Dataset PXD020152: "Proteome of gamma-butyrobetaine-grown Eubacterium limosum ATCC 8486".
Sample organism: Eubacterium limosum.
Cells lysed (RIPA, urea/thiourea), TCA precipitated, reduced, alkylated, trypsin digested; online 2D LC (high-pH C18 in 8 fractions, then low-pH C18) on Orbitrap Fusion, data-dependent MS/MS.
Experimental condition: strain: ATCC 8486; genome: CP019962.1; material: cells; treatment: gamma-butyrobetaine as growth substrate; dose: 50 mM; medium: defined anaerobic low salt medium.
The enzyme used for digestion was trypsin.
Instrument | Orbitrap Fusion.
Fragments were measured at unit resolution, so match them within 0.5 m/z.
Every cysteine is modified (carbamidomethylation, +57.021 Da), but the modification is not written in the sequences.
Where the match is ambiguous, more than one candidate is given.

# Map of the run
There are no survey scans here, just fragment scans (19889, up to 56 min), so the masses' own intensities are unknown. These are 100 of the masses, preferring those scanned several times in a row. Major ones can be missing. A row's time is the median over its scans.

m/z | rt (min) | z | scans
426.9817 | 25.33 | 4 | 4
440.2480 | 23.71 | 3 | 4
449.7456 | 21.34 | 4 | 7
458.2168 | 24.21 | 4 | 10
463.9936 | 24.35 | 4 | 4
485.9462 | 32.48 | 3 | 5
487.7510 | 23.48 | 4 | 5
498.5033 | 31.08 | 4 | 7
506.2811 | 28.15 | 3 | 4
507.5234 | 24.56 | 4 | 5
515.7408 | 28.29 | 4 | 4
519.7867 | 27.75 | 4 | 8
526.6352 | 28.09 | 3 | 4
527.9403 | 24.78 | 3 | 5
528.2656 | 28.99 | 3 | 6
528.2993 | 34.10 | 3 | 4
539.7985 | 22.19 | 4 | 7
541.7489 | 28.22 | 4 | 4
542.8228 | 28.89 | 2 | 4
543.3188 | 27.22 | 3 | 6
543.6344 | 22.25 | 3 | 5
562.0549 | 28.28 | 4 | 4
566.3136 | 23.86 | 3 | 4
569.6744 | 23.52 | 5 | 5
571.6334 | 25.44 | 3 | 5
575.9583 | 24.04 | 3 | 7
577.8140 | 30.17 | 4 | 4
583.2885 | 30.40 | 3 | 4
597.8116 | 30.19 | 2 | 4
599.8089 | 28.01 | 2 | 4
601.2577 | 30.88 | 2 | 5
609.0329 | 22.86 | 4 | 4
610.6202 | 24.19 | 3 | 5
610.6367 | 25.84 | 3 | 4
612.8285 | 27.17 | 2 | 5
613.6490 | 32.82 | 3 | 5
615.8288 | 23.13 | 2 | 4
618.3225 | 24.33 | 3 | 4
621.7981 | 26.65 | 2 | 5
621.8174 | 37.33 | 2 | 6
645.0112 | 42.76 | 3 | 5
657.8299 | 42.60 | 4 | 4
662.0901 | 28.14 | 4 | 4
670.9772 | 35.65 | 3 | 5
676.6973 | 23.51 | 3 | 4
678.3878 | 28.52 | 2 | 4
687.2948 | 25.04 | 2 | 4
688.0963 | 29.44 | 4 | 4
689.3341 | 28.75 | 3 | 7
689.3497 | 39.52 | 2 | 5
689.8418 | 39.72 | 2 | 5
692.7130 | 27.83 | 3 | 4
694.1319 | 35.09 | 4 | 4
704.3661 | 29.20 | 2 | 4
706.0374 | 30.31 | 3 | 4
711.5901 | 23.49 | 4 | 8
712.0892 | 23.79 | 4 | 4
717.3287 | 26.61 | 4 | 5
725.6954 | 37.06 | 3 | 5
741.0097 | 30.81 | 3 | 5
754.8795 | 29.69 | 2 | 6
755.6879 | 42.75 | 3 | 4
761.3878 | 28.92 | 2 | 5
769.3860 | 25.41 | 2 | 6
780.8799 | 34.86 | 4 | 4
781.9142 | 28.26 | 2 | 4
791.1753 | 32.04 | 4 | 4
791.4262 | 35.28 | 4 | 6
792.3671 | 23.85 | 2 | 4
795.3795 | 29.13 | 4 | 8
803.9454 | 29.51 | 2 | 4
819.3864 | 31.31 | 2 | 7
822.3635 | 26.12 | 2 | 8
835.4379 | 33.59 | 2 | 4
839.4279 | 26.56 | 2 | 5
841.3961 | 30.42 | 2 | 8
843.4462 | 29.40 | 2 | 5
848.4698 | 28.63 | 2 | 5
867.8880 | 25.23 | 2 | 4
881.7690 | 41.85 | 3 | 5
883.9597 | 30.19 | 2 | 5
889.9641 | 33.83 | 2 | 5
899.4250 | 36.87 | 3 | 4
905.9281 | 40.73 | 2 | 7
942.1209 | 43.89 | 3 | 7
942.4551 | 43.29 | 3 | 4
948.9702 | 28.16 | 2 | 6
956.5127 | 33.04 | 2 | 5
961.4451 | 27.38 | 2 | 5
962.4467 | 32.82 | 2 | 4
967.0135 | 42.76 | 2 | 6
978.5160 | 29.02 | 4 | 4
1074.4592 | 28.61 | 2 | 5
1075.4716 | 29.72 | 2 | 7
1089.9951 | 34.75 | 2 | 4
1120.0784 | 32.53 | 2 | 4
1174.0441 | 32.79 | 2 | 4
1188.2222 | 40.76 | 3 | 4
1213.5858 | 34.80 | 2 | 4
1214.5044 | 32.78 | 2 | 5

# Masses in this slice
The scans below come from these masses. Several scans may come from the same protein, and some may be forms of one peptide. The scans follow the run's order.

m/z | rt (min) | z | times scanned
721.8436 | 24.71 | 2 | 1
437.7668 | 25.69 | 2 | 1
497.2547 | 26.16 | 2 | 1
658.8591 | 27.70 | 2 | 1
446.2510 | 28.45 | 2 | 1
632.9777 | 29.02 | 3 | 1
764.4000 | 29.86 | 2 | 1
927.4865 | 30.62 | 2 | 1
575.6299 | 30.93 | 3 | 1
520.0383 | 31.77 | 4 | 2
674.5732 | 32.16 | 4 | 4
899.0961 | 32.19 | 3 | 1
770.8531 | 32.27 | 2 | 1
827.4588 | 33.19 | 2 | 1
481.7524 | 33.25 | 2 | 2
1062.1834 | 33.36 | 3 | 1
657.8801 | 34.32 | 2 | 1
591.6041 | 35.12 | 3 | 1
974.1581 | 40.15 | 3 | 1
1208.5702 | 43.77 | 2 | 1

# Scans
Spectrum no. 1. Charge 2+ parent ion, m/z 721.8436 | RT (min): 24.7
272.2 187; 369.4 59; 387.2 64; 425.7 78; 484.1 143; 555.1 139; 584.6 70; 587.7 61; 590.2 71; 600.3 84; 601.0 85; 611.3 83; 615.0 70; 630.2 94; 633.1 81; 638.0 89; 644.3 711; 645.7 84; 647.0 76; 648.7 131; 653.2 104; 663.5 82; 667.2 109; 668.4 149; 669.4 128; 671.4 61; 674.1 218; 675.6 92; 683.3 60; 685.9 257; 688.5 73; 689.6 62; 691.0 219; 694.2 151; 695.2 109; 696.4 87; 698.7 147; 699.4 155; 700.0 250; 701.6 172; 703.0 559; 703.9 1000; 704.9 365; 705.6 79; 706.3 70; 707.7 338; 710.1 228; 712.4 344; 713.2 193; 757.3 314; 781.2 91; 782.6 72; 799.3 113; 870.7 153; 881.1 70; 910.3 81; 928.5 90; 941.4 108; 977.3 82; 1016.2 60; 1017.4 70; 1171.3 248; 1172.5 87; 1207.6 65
Sequences that fit: {"EEQDALIEQDPR": "confident"}
Protein: FAD/NAD(P)-binding oxidoreductase (B2M23_12000, A0AAC9QV26)
What each peak is: y2+ +PR 272.2, y5+ +EQD 644.3, y6+ +I 757.3, y8+ +AL 941.4, b7+ 799.3, b8+ +E 928.5, b4-H2O+ 484.1, b5-H2O+ 555.1, b7-H2O+ 781.2, b8-H2O+ 910.3, p-H2O++ 712.4

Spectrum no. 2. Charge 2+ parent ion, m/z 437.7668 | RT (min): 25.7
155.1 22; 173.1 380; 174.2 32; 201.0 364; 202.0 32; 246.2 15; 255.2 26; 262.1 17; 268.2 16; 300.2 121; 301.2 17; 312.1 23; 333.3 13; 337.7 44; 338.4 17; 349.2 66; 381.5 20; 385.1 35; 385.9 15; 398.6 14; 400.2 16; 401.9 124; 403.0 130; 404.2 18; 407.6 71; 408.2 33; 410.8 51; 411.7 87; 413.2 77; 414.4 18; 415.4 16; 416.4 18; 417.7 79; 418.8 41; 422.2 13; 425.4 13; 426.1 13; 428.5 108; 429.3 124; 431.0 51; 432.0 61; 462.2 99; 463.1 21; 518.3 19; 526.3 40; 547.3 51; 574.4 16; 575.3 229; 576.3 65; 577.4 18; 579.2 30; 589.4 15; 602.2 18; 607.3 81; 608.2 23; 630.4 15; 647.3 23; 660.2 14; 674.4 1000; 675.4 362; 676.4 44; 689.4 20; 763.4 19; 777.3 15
Sequences that fit: {"SIVIISDK": "confident"}
Protein: 3-dehydroquinate synthase (aroB, A0AAC9QQY9)
What each peak is: y3+ +SDK 349.2, y4+ +I 462.2, y5+ +I 575.3, y6+ +V 674.4, y6++ 337.7, b2+ +SI 201.0, b3+ +V 300.2, b4+ +I 413.2, b5+ +I 526.3, a2+ 173.1, p-H2O++ 428.5, b4+ isotope 414.4, y4+ isotope 463.1, y5+ isotope 576.3, y6+ isotope 675.4

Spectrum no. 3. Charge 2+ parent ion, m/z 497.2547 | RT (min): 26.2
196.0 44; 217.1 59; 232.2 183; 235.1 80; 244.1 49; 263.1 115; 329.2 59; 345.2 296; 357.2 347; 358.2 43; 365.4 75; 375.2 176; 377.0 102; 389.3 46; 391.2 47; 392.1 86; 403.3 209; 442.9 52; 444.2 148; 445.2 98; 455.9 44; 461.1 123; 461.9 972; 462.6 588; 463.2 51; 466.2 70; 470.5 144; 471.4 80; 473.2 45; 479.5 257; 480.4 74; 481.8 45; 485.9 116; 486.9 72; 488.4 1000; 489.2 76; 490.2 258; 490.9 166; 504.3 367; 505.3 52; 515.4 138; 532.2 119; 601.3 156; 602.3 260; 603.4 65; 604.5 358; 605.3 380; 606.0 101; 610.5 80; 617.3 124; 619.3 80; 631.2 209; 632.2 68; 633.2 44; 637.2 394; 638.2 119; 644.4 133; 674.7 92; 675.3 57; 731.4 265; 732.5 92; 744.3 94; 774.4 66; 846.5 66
Sequences that fit: {"EGYEAVLGR": "fairly confident"}
Protein: Glucokinase (B2M23_02045, A0AAC9W133)
What each peak is: y2+ +GR 232.2, y3+ +L 345.2, y4+ +V 444.2, y5+ +A 515.4, y6+ +E 644.4, y8-H2O+ 846.5, b4-H2O+ 461.1, b5-H2O+ 532.2, b6-H2O+ 631.2, b7-H2O+ 744.3, p-H2O++ 488.4, b6-H2O+ isotope 632.2

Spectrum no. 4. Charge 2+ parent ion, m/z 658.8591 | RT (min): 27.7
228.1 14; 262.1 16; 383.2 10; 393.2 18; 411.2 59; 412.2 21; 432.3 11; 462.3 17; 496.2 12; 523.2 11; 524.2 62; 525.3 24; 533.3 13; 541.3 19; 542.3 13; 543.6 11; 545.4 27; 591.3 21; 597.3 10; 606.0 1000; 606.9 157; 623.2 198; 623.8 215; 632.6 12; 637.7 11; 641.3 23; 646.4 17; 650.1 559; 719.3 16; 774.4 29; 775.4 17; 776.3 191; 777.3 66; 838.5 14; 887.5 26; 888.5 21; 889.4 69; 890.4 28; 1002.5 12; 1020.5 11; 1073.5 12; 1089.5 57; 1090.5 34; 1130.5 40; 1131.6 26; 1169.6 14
Sequences that fit: {"QVSLLGQESIDK": "confident"}
Protein: MOSC domain-containing protein (B2M23_10920, A0AAC9QUQ1)
What each peak is: y2+ +DK 262.1, y5+ +ESI 591.3, y7+ +GQ 776.3, y8+ +L 889.4, y10+ +SL 1089.5, y10++ 545.4, b4-NH3+ 411.2, b5-NH3+ 524.2, p-H2O++ 650.1, b4-NH3+ isotope 412.2, b5-NH3+ isotope 525.3, y7+ isotope 777.3, y8+ isotope 890.4, y10+ isotope 1090.5

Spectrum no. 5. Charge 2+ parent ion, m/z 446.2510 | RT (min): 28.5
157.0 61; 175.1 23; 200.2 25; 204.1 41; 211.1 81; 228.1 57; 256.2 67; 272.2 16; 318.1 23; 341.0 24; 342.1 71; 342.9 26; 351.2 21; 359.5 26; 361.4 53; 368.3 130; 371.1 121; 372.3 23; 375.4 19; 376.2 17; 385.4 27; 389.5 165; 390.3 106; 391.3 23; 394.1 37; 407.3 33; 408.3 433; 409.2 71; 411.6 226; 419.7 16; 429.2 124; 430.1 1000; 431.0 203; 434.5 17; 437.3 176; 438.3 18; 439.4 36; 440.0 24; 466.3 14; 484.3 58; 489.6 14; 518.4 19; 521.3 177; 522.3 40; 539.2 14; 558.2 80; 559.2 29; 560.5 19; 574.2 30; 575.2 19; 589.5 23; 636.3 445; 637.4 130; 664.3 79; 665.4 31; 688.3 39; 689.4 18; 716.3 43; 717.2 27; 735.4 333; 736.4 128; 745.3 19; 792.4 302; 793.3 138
Sequences that fit: {"VGVDLGFGK": "confident"}
Protein: 3-dehydroquinate synthase (aroB, A0AAC9QQY9)
What each peak is: y2+ +GK 204.1, y3+ +F 351.2, y4+ +G 408.3, y5+ +L 521.3, y6+ +D 636.3, y7+ +V 735.4, y7++ 368.3, y8+ +G 792.4, b2+ +VG 157.0, b3+ +V 256.2, b4+ +D 371.1, b5+ +L 484.3, b7+ +GF 688.3, b8+ +G 745.3, b5-H2O+ 466.3, a3+ 228.1, p-H2O++ 437.3, b4+ isotope 372.3, y4+ isotope 409.2, y5+ isotope 522.3, y6+ isotope 637.4, b7+ isotope 689.4, y7+ isotope 736.4, y8+ isotope 793.3

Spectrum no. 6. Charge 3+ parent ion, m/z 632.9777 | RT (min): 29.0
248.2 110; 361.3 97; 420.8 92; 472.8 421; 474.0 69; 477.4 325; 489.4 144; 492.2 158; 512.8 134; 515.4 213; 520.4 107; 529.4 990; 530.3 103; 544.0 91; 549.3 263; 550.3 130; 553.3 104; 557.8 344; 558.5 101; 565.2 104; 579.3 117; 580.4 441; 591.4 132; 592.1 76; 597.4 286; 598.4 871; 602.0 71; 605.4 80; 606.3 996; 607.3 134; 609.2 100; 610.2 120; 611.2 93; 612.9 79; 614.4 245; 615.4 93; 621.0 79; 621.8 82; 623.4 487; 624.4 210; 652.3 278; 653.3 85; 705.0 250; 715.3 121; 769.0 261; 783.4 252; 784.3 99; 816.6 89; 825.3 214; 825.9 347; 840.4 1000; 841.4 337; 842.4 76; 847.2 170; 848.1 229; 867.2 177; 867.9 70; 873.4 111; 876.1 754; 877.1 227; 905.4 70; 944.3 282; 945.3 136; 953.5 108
Sequences that fit: {"EYSHGEAVAIGMYQITK": "confident"}
Protein: 3-dehydroquinate synthase (aroB, A0AAC9QQY9)
What each peak is: y2+ +TK 248.2, y3+ +I 361.3, y4+ +Q 489.4, y5+ +Y 652.3, y6+ +M 783.4, y7+ +G 840.4, y7++ 420.8, y8+ +I 953.5, y8++ 477.4, y9++ +A 512.8, b8+ 873.4, b9+ +A 944.3, b9++ 472.8, b10++ +I 529.4, b11++ +G 557.8, b12++ +M 623.4, b13++ +Y 705.0, b14++ +Q 769.0, b15++ +I 825.3, b16++ +T 876.1, b10-H2O++ 520.4, b12-H2O++ 614.4, y5+ isotope 653.3, y6+ isotope 784.3, y7+ isotope 841.4, b9+ isotope 945.3

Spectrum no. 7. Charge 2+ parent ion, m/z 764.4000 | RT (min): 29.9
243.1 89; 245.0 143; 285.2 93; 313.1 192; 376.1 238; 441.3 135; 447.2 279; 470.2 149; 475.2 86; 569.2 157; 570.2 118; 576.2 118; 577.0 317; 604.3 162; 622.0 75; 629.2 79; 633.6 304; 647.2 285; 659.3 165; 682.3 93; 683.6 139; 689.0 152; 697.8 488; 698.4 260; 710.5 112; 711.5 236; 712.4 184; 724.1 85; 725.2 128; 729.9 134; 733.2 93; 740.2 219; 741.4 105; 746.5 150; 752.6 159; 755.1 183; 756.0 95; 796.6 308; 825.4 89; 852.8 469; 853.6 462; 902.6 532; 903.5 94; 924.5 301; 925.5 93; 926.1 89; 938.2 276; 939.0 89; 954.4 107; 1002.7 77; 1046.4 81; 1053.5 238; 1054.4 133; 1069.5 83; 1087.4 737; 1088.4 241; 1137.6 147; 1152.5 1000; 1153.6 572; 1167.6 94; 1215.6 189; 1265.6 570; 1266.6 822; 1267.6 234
Sequences that fit: {"GGVVKPGDTIEVLED": "confident"}
Protein: MOSC domain-containing protein (B2M23_10920, A0AAC9QUQ1)
What each peak is: y3+ +LED 376.1, y4+ +V 475.2, y5+ +E 604.3, y10+ 1087.4, y11+ +K 1215.6, b4+ 313.1, b5+ +K 441.3, b10+ 924.5, b11+ +E 1053.5, b12+ +V 1152.5, b12++ 577.0, b13+ +L 1265.6, b13++ 633.6, b14++ +E 697.8, y2-H2O+ 245.0, a4+ 285.2, a8+ 682.3, b10+ isotope 925.5, b11+ isotope 1054.4, y10+ isotope 1088.4, b12+ isotope 1153.6

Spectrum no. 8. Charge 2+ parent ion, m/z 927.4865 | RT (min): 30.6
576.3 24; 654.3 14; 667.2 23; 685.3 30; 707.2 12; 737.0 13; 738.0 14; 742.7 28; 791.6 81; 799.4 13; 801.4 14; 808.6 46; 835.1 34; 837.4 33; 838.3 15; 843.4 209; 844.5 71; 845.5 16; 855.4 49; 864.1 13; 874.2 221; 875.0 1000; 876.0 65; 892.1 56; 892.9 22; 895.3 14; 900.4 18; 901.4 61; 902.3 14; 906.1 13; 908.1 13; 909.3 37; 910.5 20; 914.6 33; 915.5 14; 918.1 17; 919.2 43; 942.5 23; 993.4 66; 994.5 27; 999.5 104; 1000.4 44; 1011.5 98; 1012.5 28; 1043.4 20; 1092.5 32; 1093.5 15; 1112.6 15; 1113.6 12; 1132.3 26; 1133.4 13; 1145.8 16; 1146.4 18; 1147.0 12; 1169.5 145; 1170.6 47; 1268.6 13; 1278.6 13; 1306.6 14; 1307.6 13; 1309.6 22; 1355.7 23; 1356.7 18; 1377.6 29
Sequences that fit: {"GQSPESVGIGVPGIVSADGK": "confident"}
Protein: Glucokinase (B2M23_02045, A0AAC9W133)
What each peak is: y6+ 576.3, y9+ +PGI 843.4, y10+ +V 942.5, y11+ +G 999.5, y13+ +GI 1169.5, y15+ +SV 1355.7, y17++ +PE 791.6, y18++ +S 835.1, b7+ 685.3, b9+ +GI 855.4, b11+ +GV 1011.5, b15+ 1377.6, b7-H2O+ 667.2, b9-H2O+ 837.4, b11-H2O+ 993.4, y9+ isotope 844.5, y11+ isotope 1000.4, b11+ isotope 1012.5, y13+ isotope 1170.6, y15+ isotope 1356.7

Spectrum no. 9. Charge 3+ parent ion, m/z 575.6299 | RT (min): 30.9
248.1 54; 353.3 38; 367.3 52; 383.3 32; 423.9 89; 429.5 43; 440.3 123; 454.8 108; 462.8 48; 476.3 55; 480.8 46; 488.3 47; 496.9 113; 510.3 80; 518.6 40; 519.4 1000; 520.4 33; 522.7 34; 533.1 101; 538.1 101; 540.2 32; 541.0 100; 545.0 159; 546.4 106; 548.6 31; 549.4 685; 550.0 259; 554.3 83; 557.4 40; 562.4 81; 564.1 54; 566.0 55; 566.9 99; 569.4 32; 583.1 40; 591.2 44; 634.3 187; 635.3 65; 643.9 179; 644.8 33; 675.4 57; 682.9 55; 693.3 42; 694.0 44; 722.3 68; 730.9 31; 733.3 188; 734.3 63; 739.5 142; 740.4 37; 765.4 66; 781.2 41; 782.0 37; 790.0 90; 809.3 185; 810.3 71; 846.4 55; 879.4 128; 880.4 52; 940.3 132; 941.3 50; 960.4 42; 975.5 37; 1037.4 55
Sequences that fit: {"KFENDVLNMCIITK": "confident"}
Protein: 3-dehydroquinate synthase (aroB, A0AAC9QQY9)
What each peak is: y6+ 765.4, y7+ +N 879.4, y7++ 440.3, y8++ +L 496.9, b4+ 519.4, b6+ +DV 733.3, b7+ +L 846.4, b7++ 423.9, b8+ +N 960.4, b8++ 480.8, b11++ +MCI 682.9, b12++ +I 739.5, y8-NH3+ 975.5, y9++ or b9++ 546.4, y5+ or b5+ 634.3, b13++ or y13-H2O++ 790.0, b4+ isotope 520.4, b6+ isotope 734.3, y7+ isotope 880.4

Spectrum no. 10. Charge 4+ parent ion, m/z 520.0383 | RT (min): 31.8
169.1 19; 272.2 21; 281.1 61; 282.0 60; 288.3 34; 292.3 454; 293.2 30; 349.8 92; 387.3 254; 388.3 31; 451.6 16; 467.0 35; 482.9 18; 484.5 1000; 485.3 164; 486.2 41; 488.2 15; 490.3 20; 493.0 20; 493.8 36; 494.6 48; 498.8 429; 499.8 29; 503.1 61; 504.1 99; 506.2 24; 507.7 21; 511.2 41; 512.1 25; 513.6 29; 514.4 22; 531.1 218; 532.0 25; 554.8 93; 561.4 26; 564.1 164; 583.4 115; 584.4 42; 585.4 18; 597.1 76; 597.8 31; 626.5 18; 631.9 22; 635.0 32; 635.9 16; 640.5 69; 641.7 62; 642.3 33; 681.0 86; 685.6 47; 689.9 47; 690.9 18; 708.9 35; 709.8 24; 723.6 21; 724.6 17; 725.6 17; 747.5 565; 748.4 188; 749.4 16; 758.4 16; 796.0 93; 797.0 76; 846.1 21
Sequences that fit: {"ITHSADLGHFLSVDPVVIR picked at isotope +1": "confident"}
Protein: Patatin-like phospholipase family protein (PTZ04_04760, A0ABT5UKW8)
What each peak is: y2+ +IR 288.3, y3+ +V 387.3, y5+ +PV 583.4, y5++ 292.3, y6++ +D 349.8, y13+++ 484.5, b12++ 640.5, b13++ +V 689.9, b14++ +D 747.5, b14+++ 498.8, b15++ +P 796.0, b13-H2O++ 681.0, b15+++ or b10-H2O++ 531.1, b16+++ or y10-H2O++ 564.1, y3+ isotope 388.3, y5+ isotope 584.4

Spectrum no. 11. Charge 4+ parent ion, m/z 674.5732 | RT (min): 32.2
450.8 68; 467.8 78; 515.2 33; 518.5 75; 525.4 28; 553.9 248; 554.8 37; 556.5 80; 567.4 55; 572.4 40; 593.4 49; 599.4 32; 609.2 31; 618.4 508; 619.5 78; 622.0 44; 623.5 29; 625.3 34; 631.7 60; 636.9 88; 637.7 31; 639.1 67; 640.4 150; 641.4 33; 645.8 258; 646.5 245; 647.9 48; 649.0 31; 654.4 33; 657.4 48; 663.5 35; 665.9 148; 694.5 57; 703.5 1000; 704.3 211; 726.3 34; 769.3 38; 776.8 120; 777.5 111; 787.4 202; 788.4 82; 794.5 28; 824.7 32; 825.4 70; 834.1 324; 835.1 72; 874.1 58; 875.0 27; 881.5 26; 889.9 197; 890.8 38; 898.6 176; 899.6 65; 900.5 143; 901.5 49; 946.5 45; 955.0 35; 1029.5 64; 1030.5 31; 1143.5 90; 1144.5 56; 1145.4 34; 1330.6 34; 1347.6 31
Sequences that fit: {"TPVGEGVFIENFGLEGDAHGGNWHR": "confident"}
Protein: MOSC domain-containing protein (B2M23_10920, A0AAC9QUQ1)
What each peak is: y6+ 726.3, y10++ 553.9, y11++ +E 618.4, y13++ +GL 703.5, y14++ +F 776.8, y15++ +N 834.1, y16++ +E 898.6, y17++ +I 955.0, b7+ 640.4, b8+ +F 787.4, b9+ +I 900.5, b10+ +E 1029.5, b11+ +N 1143.5, b12++ +F 645.8, b13+ +G 1347.6, b17++ 881.5, b12-H2O++ or y17+++ 636.9, b7+ isotope 641.4, b8+ isotope 788.4, b9+ isotope 901.5, b10+ isotope 1030.5, b11+ isotope 1144.5

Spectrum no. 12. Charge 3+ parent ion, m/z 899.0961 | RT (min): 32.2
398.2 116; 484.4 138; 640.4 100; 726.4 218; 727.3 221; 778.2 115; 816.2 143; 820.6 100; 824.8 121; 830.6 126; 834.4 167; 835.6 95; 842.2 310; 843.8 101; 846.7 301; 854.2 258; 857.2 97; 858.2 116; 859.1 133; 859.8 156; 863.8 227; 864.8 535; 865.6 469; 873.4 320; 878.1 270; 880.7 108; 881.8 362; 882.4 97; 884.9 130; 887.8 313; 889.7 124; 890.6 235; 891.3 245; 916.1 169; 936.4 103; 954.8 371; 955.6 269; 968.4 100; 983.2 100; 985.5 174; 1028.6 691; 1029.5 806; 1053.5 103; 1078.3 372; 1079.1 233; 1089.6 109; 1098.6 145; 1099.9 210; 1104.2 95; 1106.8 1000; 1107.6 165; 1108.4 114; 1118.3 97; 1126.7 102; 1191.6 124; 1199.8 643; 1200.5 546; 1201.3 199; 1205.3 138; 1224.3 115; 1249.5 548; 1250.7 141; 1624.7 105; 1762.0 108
Same neutral mass as scan 11, in a different charge state and at about the same time. Recurring here: scan 11's b7+, b10+, b17++, y6+ and y17++.
Sequences that fit: {"TPVGEGVFIENFGLEGDAHGGNWHR": "confident"}
Protein: MOSC domain-containing protein (B2M23_10920, A0AAC9QUQ1)
What each peak is: y6+ 726.4, y17++ 954.8, y18++ +F 1028.6, y19++ +V 1078.3, y22++ +GEG 1199.8, y23++ +V 1249.5, b5+ 484.4, b7+ +GV 640.4, b10+ +FIE 1029.5, b17+ 1762.0, b17++ 881.8, b19++ +AH 985.5, b22++ +GGN 1099.9, y10-NH3+ 1089.6, y16-H2O++ 889.7, b11-NH3+ 1126.7, y20++ or y10+ 1106.8

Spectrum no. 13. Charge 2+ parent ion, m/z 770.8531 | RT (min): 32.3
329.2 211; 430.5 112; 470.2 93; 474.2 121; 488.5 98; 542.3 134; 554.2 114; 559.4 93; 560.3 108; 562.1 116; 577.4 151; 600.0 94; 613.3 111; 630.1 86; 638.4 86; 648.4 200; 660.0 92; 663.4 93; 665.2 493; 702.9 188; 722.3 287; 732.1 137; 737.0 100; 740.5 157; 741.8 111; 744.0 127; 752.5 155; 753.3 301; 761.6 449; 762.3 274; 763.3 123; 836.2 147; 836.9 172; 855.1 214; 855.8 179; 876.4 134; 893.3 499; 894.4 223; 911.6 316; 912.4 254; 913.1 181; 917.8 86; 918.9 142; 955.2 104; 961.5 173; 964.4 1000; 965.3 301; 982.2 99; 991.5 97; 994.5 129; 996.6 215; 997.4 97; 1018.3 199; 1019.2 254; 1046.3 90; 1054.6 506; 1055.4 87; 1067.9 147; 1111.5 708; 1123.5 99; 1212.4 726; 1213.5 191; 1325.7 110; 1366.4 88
Sequences that fit: {"TNITFADIDDEMR": "confident"}
Protein: non-specific protein-tyrosine kinase (PTZ04_20180, A0ABT5UV81)
What each peak is: y5+ 665.2, y7+ +DI 893.3, y8+ +A 964.4, y9+ +F 1111.5, y10+ +T 1212.4, y11+ +I 1325.7, y11++ 663.4, b3+ +TNI 329.2, b5+ +TF 577.4, b6+ +A 648.4, b8+ +DI 876.4, b9+ +D 991.5, b12+ +DEM 1366.4, b5-H2O+ 559.4, b5-NH3+ 560.3, p-H2O++ 761.6, y7+ isotope 894.4, y8+ isotope 965.3, y10+ isotope 1213.5

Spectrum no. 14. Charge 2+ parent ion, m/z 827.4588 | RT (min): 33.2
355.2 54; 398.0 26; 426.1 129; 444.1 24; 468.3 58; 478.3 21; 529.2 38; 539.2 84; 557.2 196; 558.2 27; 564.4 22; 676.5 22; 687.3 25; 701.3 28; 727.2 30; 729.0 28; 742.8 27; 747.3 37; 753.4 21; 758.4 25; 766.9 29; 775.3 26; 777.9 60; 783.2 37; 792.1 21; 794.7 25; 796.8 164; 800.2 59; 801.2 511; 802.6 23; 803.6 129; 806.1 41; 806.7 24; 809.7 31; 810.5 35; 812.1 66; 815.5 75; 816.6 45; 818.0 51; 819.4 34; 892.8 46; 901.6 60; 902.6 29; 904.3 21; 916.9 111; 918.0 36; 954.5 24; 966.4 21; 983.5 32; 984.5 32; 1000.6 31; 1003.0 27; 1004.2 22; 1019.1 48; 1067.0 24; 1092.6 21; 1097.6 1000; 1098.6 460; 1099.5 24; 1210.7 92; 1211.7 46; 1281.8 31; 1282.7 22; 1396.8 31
Sequences that fit: {"EGADALPVTVVDGAVLK": "confident"}
Protein: Arsenical resistance operon transcriptional repressor ArsD (arsD, A0AAC9W2C7)
What each peak is: y7+ 701.3, y9+ +TV 901.6, y10+ +V 1000.6, y11+ +P 1097.6, y12+ +L 1210.7, y13+ +A 1281.8, y14+ +D 1396.8, b5+ 444.1, b6+ +L 557.2, b8+ +PV 753.4, y10-NH3+ 983.5, b4-H2O+ 355.2, b5-H2O+ 426.1, b6-H2O+ 539.2, a6+ 529.2, b6+ isotope 558.2, y9+ isotope 902.6, y11+ isotope 1098.6, y12+ isotope 1211.7, y13+ isotope 1282.7

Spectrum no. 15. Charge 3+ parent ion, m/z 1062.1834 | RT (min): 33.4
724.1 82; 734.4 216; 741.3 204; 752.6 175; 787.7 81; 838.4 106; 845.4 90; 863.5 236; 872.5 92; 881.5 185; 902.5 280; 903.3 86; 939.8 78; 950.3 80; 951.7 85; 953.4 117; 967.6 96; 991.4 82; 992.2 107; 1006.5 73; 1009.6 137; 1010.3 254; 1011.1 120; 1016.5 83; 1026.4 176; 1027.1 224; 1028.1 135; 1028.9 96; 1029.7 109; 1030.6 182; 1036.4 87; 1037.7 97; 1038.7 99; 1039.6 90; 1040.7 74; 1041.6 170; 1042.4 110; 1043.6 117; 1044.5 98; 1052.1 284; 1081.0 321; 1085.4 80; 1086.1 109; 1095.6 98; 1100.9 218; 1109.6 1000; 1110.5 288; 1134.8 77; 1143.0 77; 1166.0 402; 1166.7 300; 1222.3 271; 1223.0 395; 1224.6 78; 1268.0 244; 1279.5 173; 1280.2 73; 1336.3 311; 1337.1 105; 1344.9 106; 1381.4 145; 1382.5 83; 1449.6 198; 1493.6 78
Sequences that fit: {"TPEWNILLGPSATETPDKEDNATTEADLR": "fairly confident"}
Protein: FAD/NAD(P)-binding oxidoreductase (B2M23_12000, A0AAC9QV26)
What each peak is: y15++ 838.4, y20++ 1081.0, y21++ +G 1109.6, y22++ +L 1166.0, y23++ +L 1223.0, y25++ +NI 1336.3, y27++ +EW 1493.6, b6+ 741.3, b8+ +LL 967.6, b9-H2O+ 1006.5, y17++ or y26+++ 953.4, b12+ or y24++ 1279.5

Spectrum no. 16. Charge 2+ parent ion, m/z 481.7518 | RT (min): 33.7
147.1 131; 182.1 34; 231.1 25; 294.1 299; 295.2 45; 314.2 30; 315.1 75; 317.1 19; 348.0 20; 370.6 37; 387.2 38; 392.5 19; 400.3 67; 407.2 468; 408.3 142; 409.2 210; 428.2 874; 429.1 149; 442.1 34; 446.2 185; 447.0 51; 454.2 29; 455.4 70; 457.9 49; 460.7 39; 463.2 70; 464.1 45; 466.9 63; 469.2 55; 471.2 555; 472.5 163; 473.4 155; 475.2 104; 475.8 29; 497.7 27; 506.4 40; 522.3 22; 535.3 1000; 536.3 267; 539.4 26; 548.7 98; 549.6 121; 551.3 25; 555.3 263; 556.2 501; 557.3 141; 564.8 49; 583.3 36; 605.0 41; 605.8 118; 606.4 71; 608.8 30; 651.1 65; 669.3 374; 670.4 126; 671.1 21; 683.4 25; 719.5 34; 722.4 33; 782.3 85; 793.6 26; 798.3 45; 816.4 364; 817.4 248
Sequences that fit: {"DQAIQLFQ": "confident"}
Protein: 3-dehydroquinate synthase (aroB, A0AAC9QQY9)
What each peak is: y1+ +Q 147.1, y2+ +F 294.1, y3+ +L 407.2, y4+ +Q 535.3, y6+ +AI 719.5, b3+ +DQA 315.1, b4+ +I 428.2, b5+ +Q 556.2, b6+ +L 669.3, b7+ +F 816.4, b7-H2O+ 798.3, p-H2O++ 472.5, y3+ isotope 408.3, b4+ isotope 429.1, y4+ isotope 536.3, b5+ isotope 557.3, b6+ isotope 670.4, b7+ isotope 817.4

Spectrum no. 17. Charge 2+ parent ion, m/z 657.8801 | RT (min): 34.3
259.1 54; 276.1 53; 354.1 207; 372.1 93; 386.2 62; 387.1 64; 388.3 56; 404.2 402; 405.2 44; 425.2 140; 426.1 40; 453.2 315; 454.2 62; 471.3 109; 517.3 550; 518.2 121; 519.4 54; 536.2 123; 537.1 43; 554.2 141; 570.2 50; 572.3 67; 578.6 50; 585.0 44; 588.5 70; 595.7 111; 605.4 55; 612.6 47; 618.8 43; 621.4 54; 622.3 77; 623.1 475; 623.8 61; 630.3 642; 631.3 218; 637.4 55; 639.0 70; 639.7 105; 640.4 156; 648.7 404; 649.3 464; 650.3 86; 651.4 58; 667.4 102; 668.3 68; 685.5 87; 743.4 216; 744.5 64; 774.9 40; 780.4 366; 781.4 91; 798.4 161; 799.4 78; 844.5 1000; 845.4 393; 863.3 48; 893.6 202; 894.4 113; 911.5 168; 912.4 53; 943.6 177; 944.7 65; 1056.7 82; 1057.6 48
Sequences that fit: {"EELVTLLIQEK": "confident"}
Protein: Arsenical resistance operon transcriptional repressor ArsD (arsD, A0AAC9W2C7)
What each peak is: y2+ +EK 276.1, y3+ +Q 404.2, y4+ +I 517.3, y5+ +L 630.3, y6+ +L 743.4, y7+ +T 844.5, y8+ +V 943.6, y9+ +L 1056.7, b3+ +EEL 372.1, b4+ +V 471.3, b5+ +T 572.3, b6+ +L 685.5, b7+ +L 798.4, b8+ +I 911.5, y3-H2O+ 386.2, y3-NH3+ 387.1, b3-H2O+ 354.1, b4-H2O+ 453.2, b5-H2O+ 554.2, b6-H2O+ 667.4, b7-H2O+ 780.4, b8-H2O+ 893.6, p-H2O++ 649.3, y3+ isotope 405.2, y4+ isotope 518.2, y5+ isotope 631.3, y6+ isotope 744.5, b7-H2O+ isotope 781.4, b7+ isotope 799.4, y7+ isotope 845.4, b8-H2O+ isotope 894.4, b8+ isotope 912.4, y8+ isotope 944.7, y9+ isotope 1057.6

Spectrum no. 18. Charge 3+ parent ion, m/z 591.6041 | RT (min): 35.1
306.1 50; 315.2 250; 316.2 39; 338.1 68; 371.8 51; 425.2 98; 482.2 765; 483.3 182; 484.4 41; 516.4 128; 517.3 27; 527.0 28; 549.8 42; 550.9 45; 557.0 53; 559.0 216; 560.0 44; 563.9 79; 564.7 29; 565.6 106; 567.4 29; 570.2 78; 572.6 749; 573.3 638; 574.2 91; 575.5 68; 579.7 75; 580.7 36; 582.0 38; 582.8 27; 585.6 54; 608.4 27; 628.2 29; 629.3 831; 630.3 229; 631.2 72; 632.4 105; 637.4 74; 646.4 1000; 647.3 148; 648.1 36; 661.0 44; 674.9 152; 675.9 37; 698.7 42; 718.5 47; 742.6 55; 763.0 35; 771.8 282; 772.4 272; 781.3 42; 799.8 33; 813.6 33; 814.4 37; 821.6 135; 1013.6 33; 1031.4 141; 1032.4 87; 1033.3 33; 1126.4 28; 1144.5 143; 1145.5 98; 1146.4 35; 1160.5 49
Sequences that fit: {"EHLFEMDEIFGSYR": "confident"}
Protein: 3-dehydroquinate synthase (aroB, A0AAC9QQY9)
What each peak is: y2+ +YR 338.1, y3+ +S 425.2, y4+ +G 482.2, y5+ +F 629.3, y5++ 315.2, b8+ 1031.4, b8++ 516.4, b9+ +I 1144.5, b9++ 572.6, b10++ +F 646.4, b11++ +G 674.9, b12++ +S 718.5, b13++ +Y 799.8, b9-H2O+ 1126.4, y4+ isotope 483.3, y5+ isotope 630.3, b8+ isotope 1032.4, b9+ isotope 1145.5

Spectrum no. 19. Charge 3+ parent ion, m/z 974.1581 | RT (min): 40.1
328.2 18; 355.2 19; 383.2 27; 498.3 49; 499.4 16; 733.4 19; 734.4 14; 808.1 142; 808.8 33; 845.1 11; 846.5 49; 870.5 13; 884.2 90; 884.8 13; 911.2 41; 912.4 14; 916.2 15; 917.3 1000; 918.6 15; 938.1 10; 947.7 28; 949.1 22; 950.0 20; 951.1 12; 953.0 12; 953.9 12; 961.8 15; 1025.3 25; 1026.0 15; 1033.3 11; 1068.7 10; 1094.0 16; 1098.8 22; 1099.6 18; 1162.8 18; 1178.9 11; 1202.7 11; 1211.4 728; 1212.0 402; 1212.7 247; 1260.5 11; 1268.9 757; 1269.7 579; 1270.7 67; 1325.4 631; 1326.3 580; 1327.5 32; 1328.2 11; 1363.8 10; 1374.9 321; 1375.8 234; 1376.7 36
Sequences that fit: {"AVVIDPQFLDTLEDHYLTDGMGEVIK picked at isotope +2": "fairly confident"}
Protein: 3-dehydroquinate synthase (aroB, A0AAC9QQY9)
What each peak is: y18++ 1025.3, y21++ +PQF 1211.4, y21+++ 808.1, y22++ +D 1268.9, y23++ +I 1325.4, y23+++ 884.2, y24++ +V 1374.9, b4+ 383.2, b5+ +D 498.3, b5+ isotope 499.4

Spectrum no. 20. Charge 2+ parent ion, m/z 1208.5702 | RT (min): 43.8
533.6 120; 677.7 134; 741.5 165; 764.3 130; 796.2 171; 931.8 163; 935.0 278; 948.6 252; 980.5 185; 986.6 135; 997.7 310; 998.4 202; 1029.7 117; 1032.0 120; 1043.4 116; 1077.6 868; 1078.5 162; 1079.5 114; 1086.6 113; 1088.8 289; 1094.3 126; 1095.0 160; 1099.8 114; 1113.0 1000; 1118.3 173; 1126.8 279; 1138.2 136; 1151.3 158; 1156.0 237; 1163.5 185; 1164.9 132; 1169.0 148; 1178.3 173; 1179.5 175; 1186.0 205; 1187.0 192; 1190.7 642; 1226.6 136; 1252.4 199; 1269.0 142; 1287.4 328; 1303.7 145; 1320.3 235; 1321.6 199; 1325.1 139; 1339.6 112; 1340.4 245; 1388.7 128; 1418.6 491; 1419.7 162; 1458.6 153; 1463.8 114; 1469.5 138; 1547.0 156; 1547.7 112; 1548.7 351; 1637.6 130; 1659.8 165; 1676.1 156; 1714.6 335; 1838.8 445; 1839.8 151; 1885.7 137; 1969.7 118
Sequences that fit: {"LMGFEYQEDLLEDMEEIIAK": "confident"}
Protein: 3-dehydroquinate synthase (aroB, A0AAC9QQY9)
What each peak is: y8+ 948.6, y9+ +E 1077.6, y10+ +L 1190.7, y11+ +L 1303.7, y12+ +D 1418.6, y15+ +YQE 1838.8, y18++ +GFE 1086.6, b6+ 741.5, b8+ +QE 998.4, b10+ +DL 1226.6, b11+ +L 1339.6, b14+ +EDM 1714.6, b8-H2O+ 980.5, b11-H2O+ 1321.6, y9+ isotope 1078.5, y12+ isotope 1419.7, y15+ isotope 1839.8

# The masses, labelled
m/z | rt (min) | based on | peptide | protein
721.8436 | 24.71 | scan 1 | EEQDALIEQDPR | FAD/NAD(P)-binding oxidoreductase (A0AAC9QV26)
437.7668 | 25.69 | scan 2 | SIVIISDK | aroB
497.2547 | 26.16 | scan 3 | EGYEAVLGR | Glucokinase (A0AAC9W133)
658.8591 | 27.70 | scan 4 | QVSLLGQESIDK | MOSC domain-containing protein (A0AAC9QUQ1)
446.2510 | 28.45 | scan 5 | VGVDLGFGK | aroB
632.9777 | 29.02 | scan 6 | EYSHGEAVAIGMYQITK | aroB
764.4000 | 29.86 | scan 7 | GGVVKPGDTIEVLED | MOSC domain-containing protein (A0AAC9QUQ1)
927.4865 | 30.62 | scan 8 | GQSPESVGIGVPGIVSADGK | Glucokinase (A0AAC9W133)
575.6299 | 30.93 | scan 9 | KFENDVLNMCIITK | aroB
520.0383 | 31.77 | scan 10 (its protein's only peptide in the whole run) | ITHSADLGHFLSVDPVVIR picked at isotope +1 | Patatin-like phospholipase family protein (A0ABT5UKW8) (rests on one peptide)
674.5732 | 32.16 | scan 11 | TPVGEGVFIENFGLEGDAHGGNWHR | MOSC domain-containing protein (A0AAC9QUQ1)
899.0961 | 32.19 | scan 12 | TPVGEGVFIENFGLEGDAHGGNWHR | MOSC domain-containing protein (A0AAC9QUQ1)
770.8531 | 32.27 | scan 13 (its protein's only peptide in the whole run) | TNITFADIDDEMR | non-specific protein-tyrosine kinase (A0ABT5UV81) (rests on one peptide)
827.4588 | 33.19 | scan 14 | EGADALPVTVVDGAVLK | arsD
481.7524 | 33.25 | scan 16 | DQAIQLFQ | aroB
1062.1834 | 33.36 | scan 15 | TPEWNILLGPSATETPDKEDNATTEADLR | FAD/NAD(P)-binding oxidoreductase (A0AAC9QV26)
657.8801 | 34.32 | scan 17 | EELVTLLIQEK | arsD
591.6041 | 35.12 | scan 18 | EHLFEMDEIFGSYR | aroB
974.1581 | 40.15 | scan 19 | AVVIDPQFLDTLEDHYLTDGMGEVIK picked at isotope +2 | aroB
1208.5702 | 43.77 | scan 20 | LMGFEYQEDLLEDMEEIIAK | aroB

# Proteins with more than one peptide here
- Scans 1 and 15: 2 peptides of FAD/NAD(P)-binding oxidoreductase (B2M23_12000, A0AAC9QV26). These scans cover residues 355-383 and 484-495 of its 587 residues.
- Scans 2, 5, 6, 9, 16, 18, 19 and 20: 8 peptides of 3-dehydroquinate synthase (aroB, A0AAC9QQY9). These scans cover residues 24-45, 145-153, 164-189, 202-221, 261-277, 323-336 and 348-355 of its 355 residues.
- Scans 3 and 8: 2 peptides of Glucokinase (B2M23_02045, A0AAC9W133). These scans cover residues 35-43 and 57-76 of its 315 residues.
- Scans 4, 7, 11 and 12: 3 peptides of MOSC domain-containing protein (B2M23_10920, A0AAC9QUQ1). These scans cover residues 19-55 and 132-146 of its 146 residues.
- Scans 14 and 17: 2 peptides of Arsenical resistance operon transcriptional repressor ArsD (arsD, A0AAC9W2C7). These scans cover residues 68-84 and 103-113 of its 128 residues.